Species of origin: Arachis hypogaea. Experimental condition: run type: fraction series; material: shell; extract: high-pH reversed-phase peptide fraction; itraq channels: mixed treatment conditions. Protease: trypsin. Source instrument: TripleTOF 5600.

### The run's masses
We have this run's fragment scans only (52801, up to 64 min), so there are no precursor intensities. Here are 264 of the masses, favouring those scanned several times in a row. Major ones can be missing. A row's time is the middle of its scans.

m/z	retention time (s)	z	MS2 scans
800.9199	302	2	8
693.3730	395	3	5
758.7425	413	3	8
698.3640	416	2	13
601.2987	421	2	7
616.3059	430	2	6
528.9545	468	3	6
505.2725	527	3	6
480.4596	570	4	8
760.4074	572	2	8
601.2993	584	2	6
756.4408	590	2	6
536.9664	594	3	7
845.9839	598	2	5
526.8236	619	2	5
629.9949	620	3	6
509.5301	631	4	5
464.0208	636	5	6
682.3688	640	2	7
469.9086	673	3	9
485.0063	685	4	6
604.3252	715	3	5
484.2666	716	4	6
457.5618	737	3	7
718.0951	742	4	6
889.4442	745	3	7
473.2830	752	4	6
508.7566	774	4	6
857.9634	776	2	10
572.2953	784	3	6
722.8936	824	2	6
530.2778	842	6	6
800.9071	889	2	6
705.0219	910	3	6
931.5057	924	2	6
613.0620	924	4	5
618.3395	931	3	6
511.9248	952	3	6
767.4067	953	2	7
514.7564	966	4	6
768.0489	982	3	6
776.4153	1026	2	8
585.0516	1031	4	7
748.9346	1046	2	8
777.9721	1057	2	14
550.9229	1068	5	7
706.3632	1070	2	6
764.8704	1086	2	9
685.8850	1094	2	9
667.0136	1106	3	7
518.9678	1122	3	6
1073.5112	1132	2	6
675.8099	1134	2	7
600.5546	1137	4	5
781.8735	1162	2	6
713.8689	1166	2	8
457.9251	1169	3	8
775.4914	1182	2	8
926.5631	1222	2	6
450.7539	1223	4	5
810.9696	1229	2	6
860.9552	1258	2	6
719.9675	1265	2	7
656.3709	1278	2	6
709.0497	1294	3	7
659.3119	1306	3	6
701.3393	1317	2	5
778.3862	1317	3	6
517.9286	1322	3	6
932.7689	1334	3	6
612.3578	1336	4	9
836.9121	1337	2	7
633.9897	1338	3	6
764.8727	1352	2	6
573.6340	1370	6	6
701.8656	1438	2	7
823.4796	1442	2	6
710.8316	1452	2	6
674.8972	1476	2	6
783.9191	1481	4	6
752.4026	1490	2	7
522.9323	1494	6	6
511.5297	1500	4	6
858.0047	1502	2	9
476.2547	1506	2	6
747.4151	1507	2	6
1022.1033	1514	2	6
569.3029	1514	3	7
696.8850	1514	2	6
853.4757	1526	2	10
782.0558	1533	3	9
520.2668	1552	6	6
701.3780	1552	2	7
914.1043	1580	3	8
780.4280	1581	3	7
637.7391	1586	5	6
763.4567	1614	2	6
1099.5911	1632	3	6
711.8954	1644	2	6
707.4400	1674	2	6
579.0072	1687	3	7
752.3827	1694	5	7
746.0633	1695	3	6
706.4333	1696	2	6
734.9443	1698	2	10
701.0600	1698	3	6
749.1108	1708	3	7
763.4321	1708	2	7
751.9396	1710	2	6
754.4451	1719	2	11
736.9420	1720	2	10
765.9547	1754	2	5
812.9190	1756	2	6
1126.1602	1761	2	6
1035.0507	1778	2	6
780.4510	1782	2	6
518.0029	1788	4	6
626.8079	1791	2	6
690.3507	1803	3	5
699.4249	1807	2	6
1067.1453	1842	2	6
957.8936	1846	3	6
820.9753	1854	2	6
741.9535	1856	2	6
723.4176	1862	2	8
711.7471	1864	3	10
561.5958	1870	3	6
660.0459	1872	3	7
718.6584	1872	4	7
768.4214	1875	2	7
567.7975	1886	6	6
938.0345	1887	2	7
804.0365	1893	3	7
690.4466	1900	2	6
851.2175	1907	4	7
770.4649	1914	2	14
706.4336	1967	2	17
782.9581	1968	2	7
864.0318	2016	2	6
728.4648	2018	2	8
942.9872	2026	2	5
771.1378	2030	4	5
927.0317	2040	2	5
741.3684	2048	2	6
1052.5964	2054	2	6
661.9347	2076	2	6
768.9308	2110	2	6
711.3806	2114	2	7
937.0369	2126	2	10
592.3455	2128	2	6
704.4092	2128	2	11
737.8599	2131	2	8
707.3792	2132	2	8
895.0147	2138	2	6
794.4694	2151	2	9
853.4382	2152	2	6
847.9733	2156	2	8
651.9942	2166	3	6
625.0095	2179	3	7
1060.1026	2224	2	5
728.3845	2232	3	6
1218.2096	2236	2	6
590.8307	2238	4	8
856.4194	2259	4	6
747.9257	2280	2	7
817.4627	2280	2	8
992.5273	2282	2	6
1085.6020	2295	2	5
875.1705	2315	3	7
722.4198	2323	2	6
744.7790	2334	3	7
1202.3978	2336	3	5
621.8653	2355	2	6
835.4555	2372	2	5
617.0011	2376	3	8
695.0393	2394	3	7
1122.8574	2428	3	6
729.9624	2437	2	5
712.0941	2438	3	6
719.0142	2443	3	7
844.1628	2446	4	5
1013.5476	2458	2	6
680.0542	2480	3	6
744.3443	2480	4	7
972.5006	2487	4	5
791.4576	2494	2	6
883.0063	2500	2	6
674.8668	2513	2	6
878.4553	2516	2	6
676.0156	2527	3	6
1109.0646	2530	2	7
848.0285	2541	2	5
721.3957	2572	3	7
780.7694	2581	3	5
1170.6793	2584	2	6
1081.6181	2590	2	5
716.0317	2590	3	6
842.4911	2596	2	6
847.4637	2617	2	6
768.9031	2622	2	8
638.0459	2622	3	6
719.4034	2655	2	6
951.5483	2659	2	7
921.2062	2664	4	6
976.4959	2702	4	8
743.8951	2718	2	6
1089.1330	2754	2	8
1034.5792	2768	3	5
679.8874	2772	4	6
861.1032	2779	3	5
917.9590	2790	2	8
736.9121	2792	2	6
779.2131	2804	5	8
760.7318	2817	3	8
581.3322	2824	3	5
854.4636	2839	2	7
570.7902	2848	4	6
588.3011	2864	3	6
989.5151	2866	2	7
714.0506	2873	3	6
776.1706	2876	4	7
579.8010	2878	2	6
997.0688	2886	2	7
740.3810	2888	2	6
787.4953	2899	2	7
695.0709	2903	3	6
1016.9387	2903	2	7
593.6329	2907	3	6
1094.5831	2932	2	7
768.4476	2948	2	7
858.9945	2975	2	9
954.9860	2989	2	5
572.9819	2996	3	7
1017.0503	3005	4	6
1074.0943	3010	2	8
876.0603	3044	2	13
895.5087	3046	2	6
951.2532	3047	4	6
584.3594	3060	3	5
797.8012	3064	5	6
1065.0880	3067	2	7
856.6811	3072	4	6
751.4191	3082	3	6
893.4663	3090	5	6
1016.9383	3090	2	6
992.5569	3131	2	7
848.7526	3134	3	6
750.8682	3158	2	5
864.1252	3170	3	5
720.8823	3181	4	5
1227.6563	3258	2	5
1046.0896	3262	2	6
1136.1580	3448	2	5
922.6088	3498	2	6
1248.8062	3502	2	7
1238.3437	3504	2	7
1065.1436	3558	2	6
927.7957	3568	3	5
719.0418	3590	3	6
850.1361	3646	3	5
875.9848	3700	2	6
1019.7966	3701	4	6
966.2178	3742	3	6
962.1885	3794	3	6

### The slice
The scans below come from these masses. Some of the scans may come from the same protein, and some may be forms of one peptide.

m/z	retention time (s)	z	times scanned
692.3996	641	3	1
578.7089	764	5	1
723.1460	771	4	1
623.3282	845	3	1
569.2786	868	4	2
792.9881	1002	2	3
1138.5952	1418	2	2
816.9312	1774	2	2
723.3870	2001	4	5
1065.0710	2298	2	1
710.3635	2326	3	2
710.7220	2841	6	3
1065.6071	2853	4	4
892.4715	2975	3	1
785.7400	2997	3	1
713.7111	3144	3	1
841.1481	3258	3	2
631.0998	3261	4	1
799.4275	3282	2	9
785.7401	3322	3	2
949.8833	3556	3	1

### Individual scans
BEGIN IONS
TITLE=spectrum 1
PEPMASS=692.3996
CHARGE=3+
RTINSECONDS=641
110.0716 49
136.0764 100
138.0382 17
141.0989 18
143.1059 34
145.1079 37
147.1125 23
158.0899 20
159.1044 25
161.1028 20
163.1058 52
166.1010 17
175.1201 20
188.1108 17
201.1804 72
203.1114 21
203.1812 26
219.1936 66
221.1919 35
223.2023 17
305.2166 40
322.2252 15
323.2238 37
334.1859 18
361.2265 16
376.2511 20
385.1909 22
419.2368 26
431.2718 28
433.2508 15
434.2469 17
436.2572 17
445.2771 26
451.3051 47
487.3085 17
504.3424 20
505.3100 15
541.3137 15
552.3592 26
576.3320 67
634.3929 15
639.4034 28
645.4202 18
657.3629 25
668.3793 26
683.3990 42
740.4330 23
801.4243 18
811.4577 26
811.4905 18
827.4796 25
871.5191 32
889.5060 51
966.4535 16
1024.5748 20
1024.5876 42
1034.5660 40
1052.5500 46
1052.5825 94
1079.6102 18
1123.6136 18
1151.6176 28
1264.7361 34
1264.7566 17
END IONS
Annotated peaks:
| m/z | ion |
|---|---|
| 552.36 | y2 |
| 639.40 | y3 |
| 740.43 | y4 |
| 811.49 | y5 |
| 889.51 | b5 |
| 1052.58 | b6 |
| 576.33 | b7 2+ |
| 1264.74 | b8 |
| 668.38 | b9 2+ |
| 871.52 | b5-H2O |
| 436.26 | b5-H2O 2+ |
| 1034.57 | b6-H2O |
| 1024.59 | a6 |
| 136.08 | immonium Y |
First choice: [iTRAQ8plex]-RVNQSYVIATSTK[iTRAQ8plex] (99%)

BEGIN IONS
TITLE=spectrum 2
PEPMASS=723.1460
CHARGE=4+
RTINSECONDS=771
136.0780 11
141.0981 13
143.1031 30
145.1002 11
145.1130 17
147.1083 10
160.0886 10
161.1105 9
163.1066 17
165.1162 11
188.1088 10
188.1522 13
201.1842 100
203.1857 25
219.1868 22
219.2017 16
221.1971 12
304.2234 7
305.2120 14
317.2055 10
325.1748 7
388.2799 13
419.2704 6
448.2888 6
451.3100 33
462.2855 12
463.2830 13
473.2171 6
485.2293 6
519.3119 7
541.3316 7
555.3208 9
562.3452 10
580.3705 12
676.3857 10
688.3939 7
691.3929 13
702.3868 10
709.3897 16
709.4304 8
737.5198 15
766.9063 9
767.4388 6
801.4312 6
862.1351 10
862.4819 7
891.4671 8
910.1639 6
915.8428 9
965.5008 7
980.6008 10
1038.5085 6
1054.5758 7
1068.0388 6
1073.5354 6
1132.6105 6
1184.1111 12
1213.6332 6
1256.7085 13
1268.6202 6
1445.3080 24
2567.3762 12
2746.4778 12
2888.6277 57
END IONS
Annotated peaks:
| m/z | ion |
|---|---|
| 451.31 | y1 |
| 580.37 | y2 |
| 709.39 | y3 |
| 737.52 | b1 |
| 462.29 | b3 2+ |
| 980.60 | b4 |
| 555.32 | b5 2+ |
| 1256.71 | b6 |
| 702.39 | b7 2+ |
| 766.91 | b8 2+ |
| 562.35 | y2-H2O |
| 691.39 | y3-H2O |
| 1068.04 | y13-H2O 2+ |
| 801.43 | b9-H2O 2+ |
| 305.21 | tag ion |
First choice: [iTRAQ8plex]-K[iTRAQ8plex]GEGEFFESEK[iTRAQ8plex]EEK[iTRAQ8plex] (99%)

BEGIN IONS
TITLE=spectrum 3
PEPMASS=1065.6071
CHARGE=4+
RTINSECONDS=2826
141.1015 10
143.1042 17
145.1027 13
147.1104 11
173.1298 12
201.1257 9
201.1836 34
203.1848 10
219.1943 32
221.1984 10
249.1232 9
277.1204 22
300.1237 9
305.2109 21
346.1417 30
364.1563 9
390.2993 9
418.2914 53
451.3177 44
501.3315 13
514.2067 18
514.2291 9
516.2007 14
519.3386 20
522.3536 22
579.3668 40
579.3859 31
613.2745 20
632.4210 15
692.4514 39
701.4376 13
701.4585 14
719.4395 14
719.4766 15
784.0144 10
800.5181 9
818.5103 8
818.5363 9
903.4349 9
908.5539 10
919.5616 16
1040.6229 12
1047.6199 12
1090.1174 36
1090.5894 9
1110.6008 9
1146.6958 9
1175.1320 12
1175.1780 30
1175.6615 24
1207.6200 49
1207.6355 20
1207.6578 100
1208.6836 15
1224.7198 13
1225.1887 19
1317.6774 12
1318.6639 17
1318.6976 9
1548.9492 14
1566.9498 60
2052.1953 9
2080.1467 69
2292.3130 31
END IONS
Annotated peaks:
| m/z | ion |
|---|---|
| 451.32 | y1 |
| 522.35 | y2 |
| 579.39 | y3 |
| 692.45 | y4 |
| 1110.60 | y8 |
| 1207.66 | y9 |
| 1090.59 | y18 2+ |
| 418.29 | b1 |
| 519.34 | b2 |
| 632.42 | b3 |
| 818.54 | b5 |
| 919.56 | b6 |
| 1047.62 | b7 |
| 1566.95 | b9 |
| 2080.15 | b14 |
| 1090.12 | b15 2+ |
| 2292.31 | b16 |
| 1175.18 | b17 2+ |
| 1224.72 | b18 2+ |
| 1317.68 | y10-H2O |
| 1318.66 | y10-NH3 |
| 1175.13 | y20-NH3 2+ |
| 501.33 | b2-H2O |
| 701.46 | b4-H2O |
| 800.52 | b5-H2O |
| 1548.95 | b9-H2O |
| 390.30 | a1 |
| 613.27 | PETGEV internal |
| 305.21 | tag ion |
First choice: [iTRAQ8plex]-ITLSVTQSK[iTRAQ8plex]PETGEVIGVFESIQPSDTDLGAK[iTRAQ8plex] (99%)

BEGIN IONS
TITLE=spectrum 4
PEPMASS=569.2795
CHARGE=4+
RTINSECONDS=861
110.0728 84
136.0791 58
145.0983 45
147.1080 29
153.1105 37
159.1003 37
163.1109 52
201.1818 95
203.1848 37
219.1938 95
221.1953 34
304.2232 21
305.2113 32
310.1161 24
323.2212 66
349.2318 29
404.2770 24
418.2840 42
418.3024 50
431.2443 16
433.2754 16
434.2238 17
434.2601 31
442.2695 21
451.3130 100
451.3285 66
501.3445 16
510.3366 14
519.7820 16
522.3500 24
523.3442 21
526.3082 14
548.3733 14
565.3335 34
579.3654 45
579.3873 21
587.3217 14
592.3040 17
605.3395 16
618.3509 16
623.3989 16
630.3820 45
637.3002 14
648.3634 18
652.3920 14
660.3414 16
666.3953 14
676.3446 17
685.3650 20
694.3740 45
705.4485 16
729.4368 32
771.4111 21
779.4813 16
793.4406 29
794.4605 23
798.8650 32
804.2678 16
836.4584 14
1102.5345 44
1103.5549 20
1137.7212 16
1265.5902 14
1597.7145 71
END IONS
Annotated peaks:
| m/z | ion |
|---|---|
| 451.31 | y1 |
| 522.35 | y2 |
| 579.39 | y3 |
| 418.30 | b1 |
| 565.33 | b2 |
| 694.37 | b3 |
| 793.44 | b4 |
| 1102.53 | b7 |
| 1265.59 | b8 |
| 798.87 | b11 2+ |
| 310.12 | HGD internal |
| 110.07 | immonium H |
| 305.21 | tag ion |
First choice: [iTRAQ8plex]-LM[Oxidation]EVHGDYSEDVGAK[iTRAQ8plex] (99%)

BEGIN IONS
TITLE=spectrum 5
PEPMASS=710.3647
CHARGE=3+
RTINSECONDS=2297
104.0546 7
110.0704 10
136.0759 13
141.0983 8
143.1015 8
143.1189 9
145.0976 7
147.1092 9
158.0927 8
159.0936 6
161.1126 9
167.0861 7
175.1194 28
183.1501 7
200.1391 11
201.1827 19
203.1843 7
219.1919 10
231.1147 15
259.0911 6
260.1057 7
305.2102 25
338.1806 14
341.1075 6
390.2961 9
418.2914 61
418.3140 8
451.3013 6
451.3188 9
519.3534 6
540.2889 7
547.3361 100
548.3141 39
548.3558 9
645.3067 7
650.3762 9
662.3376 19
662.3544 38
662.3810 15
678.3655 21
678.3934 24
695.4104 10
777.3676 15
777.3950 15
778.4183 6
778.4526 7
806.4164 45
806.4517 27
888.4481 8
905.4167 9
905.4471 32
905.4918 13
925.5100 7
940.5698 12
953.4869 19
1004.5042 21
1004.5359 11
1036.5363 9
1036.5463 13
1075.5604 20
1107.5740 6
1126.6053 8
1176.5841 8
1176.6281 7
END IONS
Annotated peaks:
| m/z | ion |
|---|---|
| 175.12 | y1 |
| 338.18 | y2 |
| 548.31 | y4 |
| 662.35 | y5 |
| 777.40 | y6 |
| 905.45 | y7 |
| 1004.50 | y8 |
| 1075.56 | y9 |
| 1176.58 | y10 |
| 662.34 | y11 2+ |
| 418.29 | b1 |
| 547.34 | b2 |
| 806.45 | b4 |
| 158.09 | y1-NH3 |
| 1036.55 | b6-H2O |
| 1107.57 | b7-H2O |
| 390.30 | a1 |
| 519.35 | a2 |
| 650.38 | a3 |
| 260.11 | MQ internal |
| 104.05 | immonium M |
| 136.08 | immonium Y |
| 305.21 | tag ion |
First choice: [iTRAQ8plex]-IEMQFTAVQDNPLYR (99%)

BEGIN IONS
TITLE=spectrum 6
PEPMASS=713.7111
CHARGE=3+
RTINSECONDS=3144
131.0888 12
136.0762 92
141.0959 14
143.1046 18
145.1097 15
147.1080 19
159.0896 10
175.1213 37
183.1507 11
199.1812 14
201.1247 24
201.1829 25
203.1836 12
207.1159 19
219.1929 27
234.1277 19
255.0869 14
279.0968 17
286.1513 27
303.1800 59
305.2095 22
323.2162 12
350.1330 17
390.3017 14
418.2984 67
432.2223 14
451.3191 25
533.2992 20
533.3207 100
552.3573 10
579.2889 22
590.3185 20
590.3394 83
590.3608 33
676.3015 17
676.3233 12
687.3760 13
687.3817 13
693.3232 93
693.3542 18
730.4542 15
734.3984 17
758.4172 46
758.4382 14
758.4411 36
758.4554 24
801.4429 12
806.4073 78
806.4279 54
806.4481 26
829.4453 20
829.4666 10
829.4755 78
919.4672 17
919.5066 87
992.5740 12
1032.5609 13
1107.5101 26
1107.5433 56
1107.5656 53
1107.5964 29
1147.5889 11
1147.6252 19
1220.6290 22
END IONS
Annotated peaks:
| m/z | ion |
|---|---|
| 175.12 | y1 |
| 303.18 | y2 |
| 432.22 | y3 |
| 579.29 | y4 |
| 693.32 | y5 |
| 806.41 | y6 |
| 919.51 | y7 |
| 1147.63 | y9 |
| 418.30 | b1 |
| 533.32 | b2 |
| 590.34 | b3 |
| 758.44 | b5 |
| 829.48 | b6 |
| 1107.57 | b8 |
| 1220.63 | b9 |
| 286.15 | y2-NH3 |
| 676.30 | y5-NH3 |
| 390.30 | a1 |
| 279.10 | YD internal |
| 350.13 | AYD internal |
| 136.08 | immonium Y |
First choice: [iTRAQ8plex]-IDGPAAYDILINFEQR (65%); alternatively [iTRAQ8plex]-VEGPAAYDILINFEQR (35%)

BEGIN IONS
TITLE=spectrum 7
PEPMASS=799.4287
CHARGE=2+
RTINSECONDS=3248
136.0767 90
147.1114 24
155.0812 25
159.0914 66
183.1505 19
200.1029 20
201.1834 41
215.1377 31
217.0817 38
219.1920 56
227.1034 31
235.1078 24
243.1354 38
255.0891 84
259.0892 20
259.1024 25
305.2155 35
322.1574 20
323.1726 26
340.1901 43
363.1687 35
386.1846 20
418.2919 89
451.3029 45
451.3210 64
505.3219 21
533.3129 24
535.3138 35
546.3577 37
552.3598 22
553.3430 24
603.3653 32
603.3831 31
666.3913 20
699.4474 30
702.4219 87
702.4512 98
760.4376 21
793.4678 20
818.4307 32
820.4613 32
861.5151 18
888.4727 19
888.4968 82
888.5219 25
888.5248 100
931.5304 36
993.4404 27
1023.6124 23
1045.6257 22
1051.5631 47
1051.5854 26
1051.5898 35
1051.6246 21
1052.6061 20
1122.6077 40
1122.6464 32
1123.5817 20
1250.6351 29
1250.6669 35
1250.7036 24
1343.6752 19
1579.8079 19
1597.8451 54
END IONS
Annotated peaks:
| m/z | ion |
|---|---|
| 418.29 | b1 |
| 546.36 | b2 |
| 603.38 | b3 |
| 702.45 | b4 |
| 888.52 | b5 |
| 1051.59 | b6 |
| 1122.61 | b7 |
| 1250.67 | b8 |
| 217.08 | y2-H2O |
| 1597.85 | p |
| 363.17 | YAQ internal |
| 136.08 | immonium Y |
| 159.09 | immonium W |
| 305.22 | tag ion |
First choice: [iTRAQ8plex]-IQGVWYAQLES (99%)

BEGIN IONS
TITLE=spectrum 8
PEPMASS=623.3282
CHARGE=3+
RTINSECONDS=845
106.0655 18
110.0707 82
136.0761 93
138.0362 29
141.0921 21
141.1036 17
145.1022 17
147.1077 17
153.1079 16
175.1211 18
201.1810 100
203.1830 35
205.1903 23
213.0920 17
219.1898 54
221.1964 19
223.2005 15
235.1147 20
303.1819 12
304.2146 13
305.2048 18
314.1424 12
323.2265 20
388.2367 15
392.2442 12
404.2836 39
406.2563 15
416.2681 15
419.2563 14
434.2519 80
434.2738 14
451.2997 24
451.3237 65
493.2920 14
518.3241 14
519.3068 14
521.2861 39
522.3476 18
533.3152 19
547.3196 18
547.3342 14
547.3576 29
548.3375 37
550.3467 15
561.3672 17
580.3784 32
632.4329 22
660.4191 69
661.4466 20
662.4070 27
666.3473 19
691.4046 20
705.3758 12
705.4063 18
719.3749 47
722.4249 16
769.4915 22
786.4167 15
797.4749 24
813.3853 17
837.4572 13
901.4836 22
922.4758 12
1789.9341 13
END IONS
Annotated peaks: none
First choice: not identified

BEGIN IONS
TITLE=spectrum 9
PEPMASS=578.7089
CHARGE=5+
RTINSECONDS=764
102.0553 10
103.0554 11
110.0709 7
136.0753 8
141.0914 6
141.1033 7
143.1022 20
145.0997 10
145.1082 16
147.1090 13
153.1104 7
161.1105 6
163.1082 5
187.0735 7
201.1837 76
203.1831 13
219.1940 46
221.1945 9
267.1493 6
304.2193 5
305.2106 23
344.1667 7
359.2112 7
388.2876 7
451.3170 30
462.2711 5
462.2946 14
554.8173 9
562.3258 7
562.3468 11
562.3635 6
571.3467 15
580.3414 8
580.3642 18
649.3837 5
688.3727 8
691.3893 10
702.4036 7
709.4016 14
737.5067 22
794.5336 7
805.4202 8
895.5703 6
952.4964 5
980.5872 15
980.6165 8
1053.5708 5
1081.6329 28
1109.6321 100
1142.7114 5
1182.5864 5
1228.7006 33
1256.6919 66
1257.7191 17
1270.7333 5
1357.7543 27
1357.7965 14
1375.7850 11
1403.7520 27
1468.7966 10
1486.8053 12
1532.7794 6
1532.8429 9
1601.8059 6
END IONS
The same neutral mass as scan 2, at another charge and at about the same time. Recurring here: scan 2's b1, b3 2+, b4, b6, b7 2+, y1, y2 and y3.
Annotated peaks:
| m/z | ion |
|---|---|
| 451.32 | y1 |
| 580.36 | y2 |
| 709.40 | y3 |
| 571.35 | y4 2+ |
| 1270.73 | y5 |
| 1357.80 | y6 |
| 1486.81 | y7 |
| 737.51 | b1 |
| 794.53 | b2 |
| 462.29 | b3 2+ |
| 980.59 | b4 |
| 1109.63 | b5 |
| 1256.69 | b6 |
| 1403.75 | b7 |
| 702.40 | b7 2+ |
| 1532.84 | b8 |
| 562.35 | y2-H2O |
| 691.39 | y3-H2O |
| 1468.80 | y7-H2O |
| 1601.81 | b9-H2O |
| 895.57 | a3 |
| 1081.63 | a5 |
| 1228.70 | a6 |
| 102.06 | immonium E |
| 305.21 | tag ion |
First choice: [iTRAQ8plex]-K[iTRAQ8plex]GEGEFFESEK[iTRAQ8plex]EEK[iTRAQ8plex] (99%)

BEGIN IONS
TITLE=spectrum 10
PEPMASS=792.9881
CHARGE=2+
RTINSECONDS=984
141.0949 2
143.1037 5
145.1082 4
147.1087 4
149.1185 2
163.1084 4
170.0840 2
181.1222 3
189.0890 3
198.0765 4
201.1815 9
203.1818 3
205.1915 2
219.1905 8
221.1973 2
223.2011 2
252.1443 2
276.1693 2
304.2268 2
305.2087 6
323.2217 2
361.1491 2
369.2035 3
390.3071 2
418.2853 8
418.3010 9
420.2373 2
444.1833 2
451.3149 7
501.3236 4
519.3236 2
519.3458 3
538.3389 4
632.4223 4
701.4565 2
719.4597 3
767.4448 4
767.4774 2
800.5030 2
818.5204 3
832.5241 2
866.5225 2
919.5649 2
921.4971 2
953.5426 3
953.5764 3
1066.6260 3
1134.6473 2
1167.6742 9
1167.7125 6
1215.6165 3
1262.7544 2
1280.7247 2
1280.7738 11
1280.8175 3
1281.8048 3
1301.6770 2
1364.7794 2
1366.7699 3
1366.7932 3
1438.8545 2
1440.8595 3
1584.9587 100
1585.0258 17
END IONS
Relative to scan 3, this peptide measures about 2674.44 Da lighter. The peaks in common include that scan's b1, b2, b3, b5, b6 and y1.
Annotated peaks:
| m/z | ion |
|---|---|
| 451.31 | y1 |
| 538.34 | y2 |
| 767.44 | y4 |
| 866.52 | y5 |
| 953.54 | y6 |
| 1066.63 | y7 |
| 1167.67 | y8 |
| 418.30 | b1 |
| 519.35 | b2 |
| 632.42 | b3 |
| 719.46 | b4 |
| 818.52 | b5 |
| 919.56 | b6 |
| 1134.65 | b8 |
| 501.32 | b2-H2O |
| 701.46 | b4-H2O |
| 800.50 | b5-H2O |
| 390.31 | a1 |
| 1584.96 | p |
| 305.21 | tag ion |
First choice: [iTRAQ8plex]-ITLSVTQSK[iTRAQ8plex] (99%)

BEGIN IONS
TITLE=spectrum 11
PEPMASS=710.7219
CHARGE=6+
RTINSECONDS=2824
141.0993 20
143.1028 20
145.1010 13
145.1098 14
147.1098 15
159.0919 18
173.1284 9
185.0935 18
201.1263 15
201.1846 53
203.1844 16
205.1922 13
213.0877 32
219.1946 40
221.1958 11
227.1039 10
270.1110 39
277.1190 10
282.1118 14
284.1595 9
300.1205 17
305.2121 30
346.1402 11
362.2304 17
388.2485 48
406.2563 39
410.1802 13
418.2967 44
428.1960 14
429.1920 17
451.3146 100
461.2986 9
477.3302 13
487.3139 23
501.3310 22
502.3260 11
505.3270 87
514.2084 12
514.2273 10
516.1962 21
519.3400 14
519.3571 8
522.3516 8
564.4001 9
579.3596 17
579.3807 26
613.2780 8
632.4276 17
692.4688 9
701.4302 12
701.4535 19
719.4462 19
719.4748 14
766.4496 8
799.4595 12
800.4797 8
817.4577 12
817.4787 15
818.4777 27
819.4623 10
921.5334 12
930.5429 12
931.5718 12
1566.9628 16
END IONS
The same neutral mass as scan 3, in a different charge state and at about the same time. Recurring here: that scan's b1, b2, b3, b9, y1, y2 and y3.
Annotated peaks:
| m/z | ion |
|---|---|
| 451.31 | y1 |
| 522.35 | y2 |
| 579.38 | y3 |
| 692.47 | y4 |
| 418.30 | b1 |
| 519.34 | b2 |
| 632.43 | b3 |
| 719.45 | b4 |
| 1566.96 | b9 |
| 505.33 | y2-NH3 |
| 501.33 | b2-H2O |
| 701.45 | b4-H2O |
| 300.12 | PSD internal |
| 613.28 | PETGEV internal |
| 305.21 | tag ion |
First choice: [iTRAQ8plex]-ITLSVTQSK[iTRAQ8plex]PETGEVIGVFESIQPSDTDLGAK[iTRAQ8plex] (90%)

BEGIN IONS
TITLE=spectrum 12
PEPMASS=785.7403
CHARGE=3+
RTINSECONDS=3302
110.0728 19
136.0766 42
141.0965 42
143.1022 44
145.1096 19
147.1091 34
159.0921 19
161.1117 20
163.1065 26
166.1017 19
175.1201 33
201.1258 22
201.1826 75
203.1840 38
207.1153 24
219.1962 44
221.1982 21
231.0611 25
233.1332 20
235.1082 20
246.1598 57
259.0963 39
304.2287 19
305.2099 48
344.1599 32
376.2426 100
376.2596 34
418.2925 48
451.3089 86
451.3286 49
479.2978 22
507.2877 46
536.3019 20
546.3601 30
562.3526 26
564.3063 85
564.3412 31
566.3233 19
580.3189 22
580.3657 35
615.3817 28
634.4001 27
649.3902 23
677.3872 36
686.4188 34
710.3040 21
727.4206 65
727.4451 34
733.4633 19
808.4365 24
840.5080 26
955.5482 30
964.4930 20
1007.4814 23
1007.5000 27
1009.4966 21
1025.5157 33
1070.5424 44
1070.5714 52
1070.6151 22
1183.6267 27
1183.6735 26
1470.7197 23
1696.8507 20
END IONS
Annotated peaks:
| m/z | ion |
|---|---|
| 451.31 | y1 |
| 580.37 | y2 |
| 727.42 | y3 |
| 840.51 | y4 |
| 955.55 | y5 |
| 1070.57 | y6 |
| 1183.67 | y7 |
| 376.24 | b1 |
| 507.29 | b2 |
| 564.31 | b3 |
| 677.39 | b4 |
| 1025.52 | b7 |
| 562.35 | y2-H2O |
| 1007.50 | b7-H2O |
| 479.30 | a2 |
| 305.21 | tag ion |
First choice: [iTRAQ8plex]-AMGIM[Oxidation]NSFIN[Deamidated]DIFEK[iTRAQ8plex] (95%)

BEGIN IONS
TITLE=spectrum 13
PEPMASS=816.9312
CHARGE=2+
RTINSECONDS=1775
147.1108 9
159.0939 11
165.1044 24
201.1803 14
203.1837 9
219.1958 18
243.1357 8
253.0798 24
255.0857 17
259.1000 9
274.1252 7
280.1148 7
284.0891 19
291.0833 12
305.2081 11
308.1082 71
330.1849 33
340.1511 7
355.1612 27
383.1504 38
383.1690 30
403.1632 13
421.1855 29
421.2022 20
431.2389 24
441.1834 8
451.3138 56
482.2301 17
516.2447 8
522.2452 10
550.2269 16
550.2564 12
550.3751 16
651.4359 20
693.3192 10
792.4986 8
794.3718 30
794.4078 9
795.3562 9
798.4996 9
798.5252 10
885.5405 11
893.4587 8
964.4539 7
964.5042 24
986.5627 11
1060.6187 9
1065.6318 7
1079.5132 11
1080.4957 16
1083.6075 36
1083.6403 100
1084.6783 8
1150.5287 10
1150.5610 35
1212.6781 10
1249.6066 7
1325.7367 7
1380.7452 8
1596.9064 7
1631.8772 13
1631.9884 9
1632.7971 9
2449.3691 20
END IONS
Annotated peaks:
| m/z | ion |
|---|---|
| 451.31 | y1 |
| 651.44 | y3 |
| 798.50 | y4 |
| 885.54 | y5 |
| 986.56 | y6 |
| 1083.64 | y7 |
| 1212.68 | y8 |
| 1325.74 | y9 |
| 308.11 | b2 |
| 421.19 | b3 |
| 550.23 | b4 |
| 1065.63 | y7-H2O |
| 280.11 | a2 |
| 403.16 | C[Carbamidomethyl]LE internal |
First choice: FC[Carbamidomethyl]LEPTSFTVK[iTRAQ8plex] (99%)

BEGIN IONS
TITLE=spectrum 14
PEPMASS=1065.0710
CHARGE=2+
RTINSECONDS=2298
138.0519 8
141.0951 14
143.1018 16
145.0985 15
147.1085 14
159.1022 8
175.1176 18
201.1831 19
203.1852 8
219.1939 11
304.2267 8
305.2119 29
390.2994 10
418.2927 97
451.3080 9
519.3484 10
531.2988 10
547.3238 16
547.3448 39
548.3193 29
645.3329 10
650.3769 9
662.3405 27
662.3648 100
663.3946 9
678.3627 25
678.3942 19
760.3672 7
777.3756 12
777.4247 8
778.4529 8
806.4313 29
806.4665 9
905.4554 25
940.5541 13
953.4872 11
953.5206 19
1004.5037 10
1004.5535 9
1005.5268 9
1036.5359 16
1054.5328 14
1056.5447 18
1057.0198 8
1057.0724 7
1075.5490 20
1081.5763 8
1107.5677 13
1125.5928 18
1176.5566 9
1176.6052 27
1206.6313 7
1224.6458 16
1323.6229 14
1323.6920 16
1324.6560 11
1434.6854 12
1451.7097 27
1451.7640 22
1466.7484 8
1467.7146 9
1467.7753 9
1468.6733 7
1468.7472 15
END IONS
Same neutral mass as scan 5, at another charge and at about the same time. Shared peaks include that scan's y1, y4, y5, y7, y8, y9, y10 and y11 2+.
Annotated peaks:
| m/z | ion |
|---|---|
| 175.12 | y1 |
| 548.32 | y4 |
| 662.36 | y5 |
| 777.38 | y6 |
| 905.46 | y7 |
| 1004.50 | y8 |
| 1075.55 | y9 |
| 1176.61 | y10 |
| 1323.69 | y11 |
| 662.34 | y11 2+ |
| 1451.71 | y12 |
| 418.29 | b1 |
| 547.34 | b2 |
| 806.43 | b4 |
| 953.52 | b5 |
| 1125.59 | b7 |
| 1224.65 | b8 |
| 531.30 | y4-NH3 |
| 645.33 | y5-NH3 |
| 760.37 | y6-NH3 |
| 1434.69 | y12-NH3 |
| 1036.54 | b6-H2O |
| 1107.57 | b7-H2O |
| 1206.63 | b8-H2O |
| 390.30 | a1 |
| 519.35 | a2 |
| 650.38 | a3 |
| 1056.54 | p-NH3 2+ |
| 305.21 | tag ion |
First choice: [iTRAQ8plex]-IEMQFTAVQDNPLYR (99%)

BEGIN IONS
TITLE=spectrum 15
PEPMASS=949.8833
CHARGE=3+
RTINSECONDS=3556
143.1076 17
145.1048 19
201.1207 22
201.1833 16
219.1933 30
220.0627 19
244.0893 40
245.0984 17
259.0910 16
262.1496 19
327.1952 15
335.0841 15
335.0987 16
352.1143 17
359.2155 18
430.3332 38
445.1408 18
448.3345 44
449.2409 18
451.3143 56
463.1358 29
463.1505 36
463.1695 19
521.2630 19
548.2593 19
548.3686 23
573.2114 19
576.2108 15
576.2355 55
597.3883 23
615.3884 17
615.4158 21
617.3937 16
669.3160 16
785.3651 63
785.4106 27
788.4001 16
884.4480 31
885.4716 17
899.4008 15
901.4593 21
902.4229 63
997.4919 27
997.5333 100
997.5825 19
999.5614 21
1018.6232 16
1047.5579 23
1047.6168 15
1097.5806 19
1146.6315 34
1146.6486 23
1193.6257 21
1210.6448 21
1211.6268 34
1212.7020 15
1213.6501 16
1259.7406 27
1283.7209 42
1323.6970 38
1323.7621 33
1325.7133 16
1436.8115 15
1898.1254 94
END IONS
Annotated peaks:
| m/z | ion |
|---|---|
| 451.31 | y1 |
| 1018.62 | y7 |
| 1146.65 | b9 |
| 1259.74 | b10 |
| 1213.65 | y22-H2O 2+ |
First choice: [iTRAQ8plex]-VVGMVEGAVLVVDAGEGPLAQTK[iTRAQ8plex] (60%); alternatively [iTRAQ8plex]-GSFDGVPVFQSDLLVVK[iTRAQ8plex]K[iTRAQ8plex] (10%); alternatively another sequence or form (30%)

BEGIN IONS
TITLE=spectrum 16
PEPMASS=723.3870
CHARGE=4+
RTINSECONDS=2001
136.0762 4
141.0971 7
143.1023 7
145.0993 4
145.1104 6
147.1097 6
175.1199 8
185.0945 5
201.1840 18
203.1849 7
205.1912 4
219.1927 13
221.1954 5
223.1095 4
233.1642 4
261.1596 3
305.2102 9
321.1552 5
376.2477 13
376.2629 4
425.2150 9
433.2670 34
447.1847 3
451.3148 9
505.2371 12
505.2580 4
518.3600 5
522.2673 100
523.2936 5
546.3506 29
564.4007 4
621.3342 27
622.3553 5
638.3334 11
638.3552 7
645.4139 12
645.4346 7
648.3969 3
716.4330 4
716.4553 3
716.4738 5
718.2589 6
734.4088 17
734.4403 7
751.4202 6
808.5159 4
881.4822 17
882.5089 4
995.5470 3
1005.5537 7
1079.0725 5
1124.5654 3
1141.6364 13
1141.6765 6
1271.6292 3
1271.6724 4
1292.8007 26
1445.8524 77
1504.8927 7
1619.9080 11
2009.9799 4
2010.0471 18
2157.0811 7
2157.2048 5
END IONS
Annotated peaks:
| m/z | ion |
|---|---|
| 175.12 | y1 |
| 425.22 | y3 |
| 522.27 | y4 |
| 621.33 | y5 |
| 734.41 | y6 |
| 881.48 | y7 |
| 1124.57 | y10 |
| 1271.63 | y11 |
| 433.27 | b1 |
| 546.35 | b2 |
| 645.41 | b3 |
| 716.46 | b4 |
| 1292.80 | b7 |
| 1504.89 | b9 |
| 1619.91 | b10 |
| 2010.05 | b14 |
| 1005.55 | b14 2+ |
| 1079.07 | b15 2+ |
| 321.16 | y2-NH3 |
| 505.24 | y4-NH3 |
| 2157.08 | y17-H2O |
| 518.36 | a2 |
| 233.16 | FL-CO internal |
| 261.16 | FL internal |
| 648.40 | ASGK[iTRAQ8plex] internal |
| 136.08 | immonium Y |
| 305.21 | tag ion |
First choice: [iTRAQ8plex]-QLVASGK[iTRAQ8plex]PDN[Deamidated]FGGEFLVPSYR (95%)

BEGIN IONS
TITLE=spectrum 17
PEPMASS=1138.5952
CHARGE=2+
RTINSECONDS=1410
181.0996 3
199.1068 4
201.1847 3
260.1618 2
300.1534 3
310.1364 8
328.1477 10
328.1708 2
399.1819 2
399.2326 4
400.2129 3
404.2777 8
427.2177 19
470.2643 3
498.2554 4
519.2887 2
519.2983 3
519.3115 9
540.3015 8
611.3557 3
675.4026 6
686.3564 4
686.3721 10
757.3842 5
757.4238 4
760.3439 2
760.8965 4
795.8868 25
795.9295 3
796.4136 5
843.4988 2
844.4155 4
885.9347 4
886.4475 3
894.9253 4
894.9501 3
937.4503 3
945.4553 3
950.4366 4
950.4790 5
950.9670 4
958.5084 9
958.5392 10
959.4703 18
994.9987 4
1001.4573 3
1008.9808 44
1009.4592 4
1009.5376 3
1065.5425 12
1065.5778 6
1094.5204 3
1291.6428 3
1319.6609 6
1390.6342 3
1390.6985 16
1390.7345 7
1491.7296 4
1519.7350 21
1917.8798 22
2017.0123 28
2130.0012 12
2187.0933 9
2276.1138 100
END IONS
Annotated peaks:
| m/z | ion |
|---|---|
| 260.16 | y3 |
| 686.37 | y7 |
| 757.42 | y8 |
| 886.45 | y9 |
| 404.28 | b1 |
| 519.31 | b2 |
| 675.40 | b3 |
| 843.50 | b5 |
| 958.54 | b6 |
| 1319.66 | b9 |
| 1390.70 | b10 |
| 1519.74 | b11 |
| 795.89 | b12 2+ |
| 844.42 | b13 2+ |
| 894.95 | b14 2+ |
| 1917.88 | b15 |
| 959.47 | b15 2+ |
| 2017.01 | b16 |
| 1008.98 | b16 2+ |
| 1065.54 | b17 2+ |
| 2187.09 | b18 |
| 470.26 | y5-H2O |
| 885.93 | b14-H2O 2+ |
| 950.97 | b15-NH3 2+ |
| 199.11 | PT internal |
| 427.22 | PTEV internal |
| 540.30 | PTEVI internal |
First choice: [iTRAQ8plex]-VDRPADETMAEAPTEVIGA (99%)

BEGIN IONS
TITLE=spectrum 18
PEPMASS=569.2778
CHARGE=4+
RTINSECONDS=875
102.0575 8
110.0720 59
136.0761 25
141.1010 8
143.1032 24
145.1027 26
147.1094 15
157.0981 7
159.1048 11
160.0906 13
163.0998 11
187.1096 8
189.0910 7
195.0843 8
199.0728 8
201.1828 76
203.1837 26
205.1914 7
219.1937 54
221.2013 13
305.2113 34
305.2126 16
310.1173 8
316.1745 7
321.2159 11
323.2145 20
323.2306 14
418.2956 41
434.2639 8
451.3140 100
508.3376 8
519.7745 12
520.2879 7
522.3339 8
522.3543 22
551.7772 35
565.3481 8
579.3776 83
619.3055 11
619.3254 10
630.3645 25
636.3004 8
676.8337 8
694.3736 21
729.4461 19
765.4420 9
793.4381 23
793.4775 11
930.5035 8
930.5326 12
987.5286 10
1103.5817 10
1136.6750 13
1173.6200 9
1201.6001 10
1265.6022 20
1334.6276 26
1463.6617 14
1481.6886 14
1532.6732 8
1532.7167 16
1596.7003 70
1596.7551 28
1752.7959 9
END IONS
Same precursor as scan 4 and at about the same time. Shared peaks include scan 4's b1, b3, b4, b8, y1, y2 and y3.
Annotated peaks:
| m/z | ion |
|---|---|
| 451.31 | y1 |
| 522.35 | y2 |
| 579.38 | y3 |
| 793.48 | y5 |
| 418.30 | b1 |
| 694.37 | b3 |
| 793.44 | b4 |
| 930.50 | b5 |
| 987.53 | b6 |
| 551.78 | b7 2+ |
| 1265.60 | b8 |
| 676.83 | b9 2+ |
| 1481.69 | b10 |
| 1596.70 | b11 |
| 1752.80 | b13 |
| 729.45 | b4-CH4SO |
| 1334.63 | b9-H2O |
| 1463.66 | b10-H2O |
| 1532.72 | b11-CH4SO |
| 765.44 | a4 |
| 157.10 | VG internal |
| 110.07 | immonium H |
| 136.08 | immonium Y |
| 305.21 | tag ion |
First choice: [iTRAQ8plex]-LM[Oxidation]EVHGDYSEDVGAK[iTRAQ8plex] (99%)

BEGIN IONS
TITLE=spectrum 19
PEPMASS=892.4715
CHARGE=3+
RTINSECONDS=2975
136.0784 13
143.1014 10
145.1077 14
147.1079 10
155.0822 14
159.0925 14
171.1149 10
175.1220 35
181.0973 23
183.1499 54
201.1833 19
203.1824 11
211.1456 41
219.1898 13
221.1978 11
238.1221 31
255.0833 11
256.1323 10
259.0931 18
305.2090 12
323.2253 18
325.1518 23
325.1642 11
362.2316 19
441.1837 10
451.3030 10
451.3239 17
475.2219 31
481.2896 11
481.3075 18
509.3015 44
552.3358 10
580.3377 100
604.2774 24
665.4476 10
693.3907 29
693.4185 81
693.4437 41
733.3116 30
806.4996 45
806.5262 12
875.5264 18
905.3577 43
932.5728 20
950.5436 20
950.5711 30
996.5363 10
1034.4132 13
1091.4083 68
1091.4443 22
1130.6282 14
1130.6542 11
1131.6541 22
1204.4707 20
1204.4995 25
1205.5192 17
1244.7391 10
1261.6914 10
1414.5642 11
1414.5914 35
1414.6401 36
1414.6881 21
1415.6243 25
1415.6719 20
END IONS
Annotated peaks:
| m/z | ion |
|---|---|
| 175.12 | y1 |
| 475.22 | y4 |
| 604.28 | y5 |
| 733.31 | y6 |
| 905.36 | y8 |
| 1034.41 | y9 |
| 1091.41 | y10 |
| 1204.50 | y11 |
| 1414.64 | y13 |
| 362.23 | b1 |
| 509.30 | b2 |
| 580.34 | b3 |
| 693.42 | b4 |
| 806.50 | b5 |
| 950.57 | b7 |
| 875.53 | b6-H2O |
| 1130.65 | b9-H2O |
| 481.31 | a2 |
| 552.34 | a3 |
| 155.08 | GP internal |
| 183.15 | IP-CO internal |
| 211.15 | IP internal |
| 259.09 | EE internal |
| 305.21 | tag ion |
First choice: [iTRAQ8plex]-GFAILSGPTIPIIGEGDEEANDR (99%)

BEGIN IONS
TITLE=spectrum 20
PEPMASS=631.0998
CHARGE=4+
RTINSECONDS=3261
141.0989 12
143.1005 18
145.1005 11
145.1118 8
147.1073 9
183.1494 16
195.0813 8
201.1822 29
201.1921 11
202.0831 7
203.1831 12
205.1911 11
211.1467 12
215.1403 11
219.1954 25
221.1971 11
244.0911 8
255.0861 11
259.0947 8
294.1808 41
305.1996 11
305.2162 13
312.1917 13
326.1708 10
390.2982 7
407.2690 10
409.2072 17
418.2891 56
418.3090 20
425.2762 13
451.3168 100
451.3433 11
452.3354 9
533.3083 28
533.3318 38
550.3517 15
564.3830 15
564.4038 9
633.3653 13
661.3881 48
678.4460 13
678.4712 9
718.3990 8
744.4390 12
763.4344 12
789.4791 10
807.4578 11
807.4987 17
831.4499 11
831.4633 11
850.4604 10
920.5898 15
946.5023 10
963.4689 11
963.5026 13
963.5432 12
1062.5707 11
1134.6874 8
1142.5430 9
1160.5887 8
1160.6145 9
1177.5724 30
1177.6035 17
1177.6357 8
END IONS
Annotated peaks:
| m/z | ion |
|---|---|
| 451.32 | y1 |
| 564.40 | y2 |
| 678.45 | y3 |
| 807.50 | y4 |
| 920.59 | y5 |
| 1134.69 | y7 |
| 418.29 | b1 |
| 533.33 | b2 |
| 661.39 | b3 |
| 963.50 | b6 |
| 1062.57 | b7 |
| 1177.60 | b8 |
| 789.48 | y4-H2O |
| 831.45 | b5-H2O |
| 1160.59 | b8-NH3 |
| 390.30 | a1 |
| 294.18 | PLT-H2O internal |
| 312.19 | PLT internal |
| 326.17 | DPL internal |
| 425.28 | PLTL internal |
First choice: [iTRAQ8plex]-LDQTSNVDPLTLLENIK[iTRAQ8plex] (99%)

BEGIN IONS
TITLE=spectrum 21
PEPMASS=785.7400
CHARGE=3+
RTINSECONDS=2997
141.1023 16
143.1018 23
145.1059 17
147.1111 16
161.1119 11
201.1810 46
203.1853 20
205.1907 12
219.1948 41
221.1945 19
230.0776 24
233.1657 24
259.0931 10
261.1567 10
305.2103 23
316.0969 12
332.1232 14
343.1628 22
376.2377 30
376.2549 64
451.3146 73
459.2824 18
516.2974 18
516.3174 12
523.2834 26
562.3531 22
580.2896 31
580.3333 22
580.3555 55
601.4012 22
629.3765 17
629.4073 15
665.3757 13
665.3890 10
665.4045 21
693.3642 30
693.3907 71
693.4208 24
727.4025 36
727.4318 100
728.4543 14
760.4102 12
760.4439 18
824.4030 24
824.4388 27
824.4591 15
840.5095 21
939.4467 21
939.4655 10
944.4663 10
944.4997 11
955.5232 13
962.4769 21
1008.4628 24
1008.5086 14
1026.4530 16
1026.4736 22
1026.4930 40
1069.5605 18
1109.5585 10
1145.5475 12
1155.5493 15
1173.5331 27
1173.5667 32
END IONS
Same precursor as scan 12, but 5 min earlier. A modification may sit on another residue here, which would move the fragments between the two sites. The peaks in common include scan 12's y1, y2, y3 and y4.
Annotated peaks:
| m/z | ion |
|---|---|
| 451.31 | y1 |
| 580.36 | y2 |
| 727.43 | y3 |
| 840.51 | y4 |
| 955.52 | y5 |
| 665.38 | y8 2+ |
| 376.25 | b1 |
| 523.28 | b2 |
| 693.39 | b4 |
| 824.44 | b5 |
| 939.47 | b6 |
| 1026.49 | b7 |
| 1173.57 | b8 |
| 562.35 | y2-H2O |
| 1008.46 | b7-H2O |
| 1109.56 | b8-CH4SO |
| 1155.55 | b8-H2O |
| 343.16 | IND internal |
First choice: [iTRAQ8plex]-AM[Oxidation]GIMN[Deamidated]SFINDIFEK[iTRAQ8plex] (99%)

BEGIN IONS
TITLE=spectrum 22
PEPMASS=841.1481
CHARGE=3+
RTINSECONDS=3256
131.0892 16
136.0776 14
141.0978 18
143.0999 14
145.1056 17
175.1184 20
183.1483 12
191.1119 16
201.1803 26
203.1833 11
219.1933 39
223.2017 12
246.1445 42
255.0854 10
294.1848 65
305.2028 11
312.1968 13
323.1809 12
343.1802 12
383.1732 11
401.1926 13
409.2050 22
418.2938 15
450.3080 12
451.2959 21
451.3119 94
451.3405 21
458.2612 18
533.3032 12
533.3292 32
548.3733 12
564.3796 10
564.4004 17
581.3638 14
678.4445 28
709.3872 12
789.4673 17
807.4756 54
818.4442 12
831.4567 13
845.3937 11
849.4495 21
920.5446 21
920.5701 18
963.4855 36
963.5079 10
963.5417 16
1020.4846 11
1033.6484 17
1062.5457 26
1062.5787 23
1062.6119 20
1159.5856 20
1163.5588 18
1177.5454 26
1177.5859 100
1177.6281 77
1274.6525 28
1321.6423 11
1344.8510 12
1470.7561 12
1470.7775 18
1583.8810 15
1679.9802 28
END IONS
Same neutral mass as scan 20, in a different charge state and at about the same time. Recurring here: that scan's b2, b6, b7, b8, y1, y2, y3 and y5.
Annotated peaks:
| m/z | ion |
|---|---|
| 451.31 | y1 |
| 564.40 | y2 |
| 678.44 | y3 |
| 807.48 | y4 |
| 920.57 | y5 |
| 1033.65 | y6 |
| 1344.85 | y9 |
| 418.29 | b1 |
| 533.33 | b2 |
| 849.45 | b5 |
| 963.51 | b6 |
| 1062.58 | b7 |
| 1177.59 | b8 |
| 1274.65 | b9 |
| 789.47 | y4-H2O |
| 831.46 | b5-H2O |
| 1159.59 | b8-H2O |
| 1470.78 | b11-H2O |
| 1583.88 | b12-H2O |
First choice: [iTRAQ8plex]-LDQTSNVDPLTLLENIK[iTRAQ8plex] (99%)

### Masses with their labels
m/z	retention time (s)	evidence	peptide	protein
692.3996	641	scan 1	[iTRAQ8plex]-RVNQSYVIATSTK[iTRAQ8plex]	60S ribosomal protein L6 (A0A444YQZ9)
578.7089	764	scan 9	[iTRAQ8plex]-K[iTRAQ8plex]GEGEFFESEK[iTRAQ8plex]EEK[iTRAQ8plex]	60S ribosomal protein L6 (A0A444YQZ9)
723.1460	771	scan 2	[iTRAQ8plex]-K[iTRAQ8plex]GEGEFFESEK[iTRAQ8plex]EEK[iTRAQ8plex]	60S ribosomal protein L6 (A0A444YQZ9)
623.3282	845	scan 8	not assigned	-
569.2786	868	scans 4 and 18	[iTRAQ8plex]-LM[Oxidation]EVHGDYSEDVGAK[iTRAQ8plex]	Small ribosomal subunit protein eS1 (A0A444XVW0)
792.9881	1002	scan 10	[iTRAQ8plex]-ITLSVTQSK[iTRAQ8plex]	33 kDa subunit of oxygen evolving system of photosystem II (A0A445EWR5)
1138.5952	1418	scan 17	[iTRAQ8plex]-VDRPADETMAEAPTEVIGA	Small ribosomal subunit protein eS1 (A0A444XVW0)
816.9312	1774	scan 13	FC[Carbamidomethyl]LEPTSFTVK[iTRAQ8plex]	33 kDa subunit of oxygen evolving system of photosystem II (A0A445EWR5)
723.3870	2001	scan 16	[iTRAQ8plex]-QLVASGK[iTRAQ8plex]PDN[Deamidated]FGGEFLVPSYR	33 kDa subunit of oxygen evolving system of photosystem II (A0A445EWR5)
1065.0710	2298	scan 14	[iTRAQ8plex]-IEMQFTAVQDNPLYR	Phospholipase D (A0A444WUT3)
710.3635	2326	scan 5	[iTRAQ8plex]-IEMQFTAVQDNPLYR	Phospholipase D (A0A444WUT3)
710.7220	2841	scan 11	[iTRAQ8plex]-ITLSVTQSK[iTRAQ8plex]PETGEVIGVFESIQPSDTDLGAK[iTRAQ8plex]	33 kDa subunit of oxygen evolving system of photosystem II (A0A445EWR5)
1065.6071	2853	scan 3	[iTRAQ8plex]-ITLSVTQSK[iTRAQ8plex]PETGEVIGVFESIQPSDTDLGAK[iTRAQ8plex]	33 kDa subunit of oxygen evolving system of photosystem II (A0A445EWR5)
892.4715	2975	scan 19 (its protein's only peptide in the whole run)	[iTRAQ8plex]-GFAILSGPTIPIIGEGDEEANDR	Probable glutamyl endopeptidase, chloroplastic (A0A445CMP0) (rests on one peptide)
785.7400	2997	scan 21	[iTRAQ8plex]-AM[Oxidation]GIMN[Deamidated]SFINDIFEK[iTRAQ8plex]	Histone H2B (A0A445ESG0)
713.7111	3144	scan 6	[iTRAQ8plex]-IDGPAAYDILINFEQR (uncertain)	Phospholipase D (A0A444WUT3), if the peptide is right
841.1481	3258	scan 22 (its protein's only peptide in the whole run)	[iTRAQ8plex]-LDQTSNVDPLTLLENIK[iTRAQ8plex]	4-(cytidine 5'-diphospho)-2-C-methyl-D-erythritol kinase (A0A445BS37) (rests on one peptide)
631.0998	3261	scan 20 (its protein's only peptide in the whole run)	[iTRAQ8plex]-LDQTSNVDPLTLLENIK[iTRAQ8plex]	4-(cytidine 5'-diphospho)-2-C-methyl-D-erythritol kinase (A0A445BS37) (rests on one peptide)
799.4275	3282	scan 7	[iTRAQ8plex]-IQGVWYAQLES	33 kDa subunit of oxygen evolving system of photosystem II (A0A445EWR5)
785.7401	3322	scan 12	[iTRAQ8plex]-AMGIM[Oxidation]NSFIN[Deamidated]DIFEK[iTRAQ8plex]	Histone H2B (A0A445ESG0)
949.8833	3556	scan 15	[iTRAQ8plex]-VVGMVEGAVLVVDAGEGPLAQTK[iTRAQ8plex] (uncertain)	Tr-type G domain-containing protein (A0A445DZV0), if the peptide is right

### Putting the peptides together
- Scans 1, 2 and 9: 2 peptides of 60S ribosomal protein L6 (Ahy_B06g084108, A0A444YQZ9). These scans cover residues 134-146 and 172-185 of its 534 residues.
- Scans 3, 7, 10, 11, 13 and 16: 5 peptides of 33 kDa subunit of oxygen evolving system of photosystem II (Ahy_A01g004653, A0A445EWR5). These scans cover residues 136-146, 217-237, 285-316 and 323-333 of its 333 residues.
- Scans 4, 17 and 18: 2 peptides of Small ribosomal subunit protein eS1 (Ahy_B09g100152, A0A444XVW0). These scans cover residues 228-261 of its 261 residues.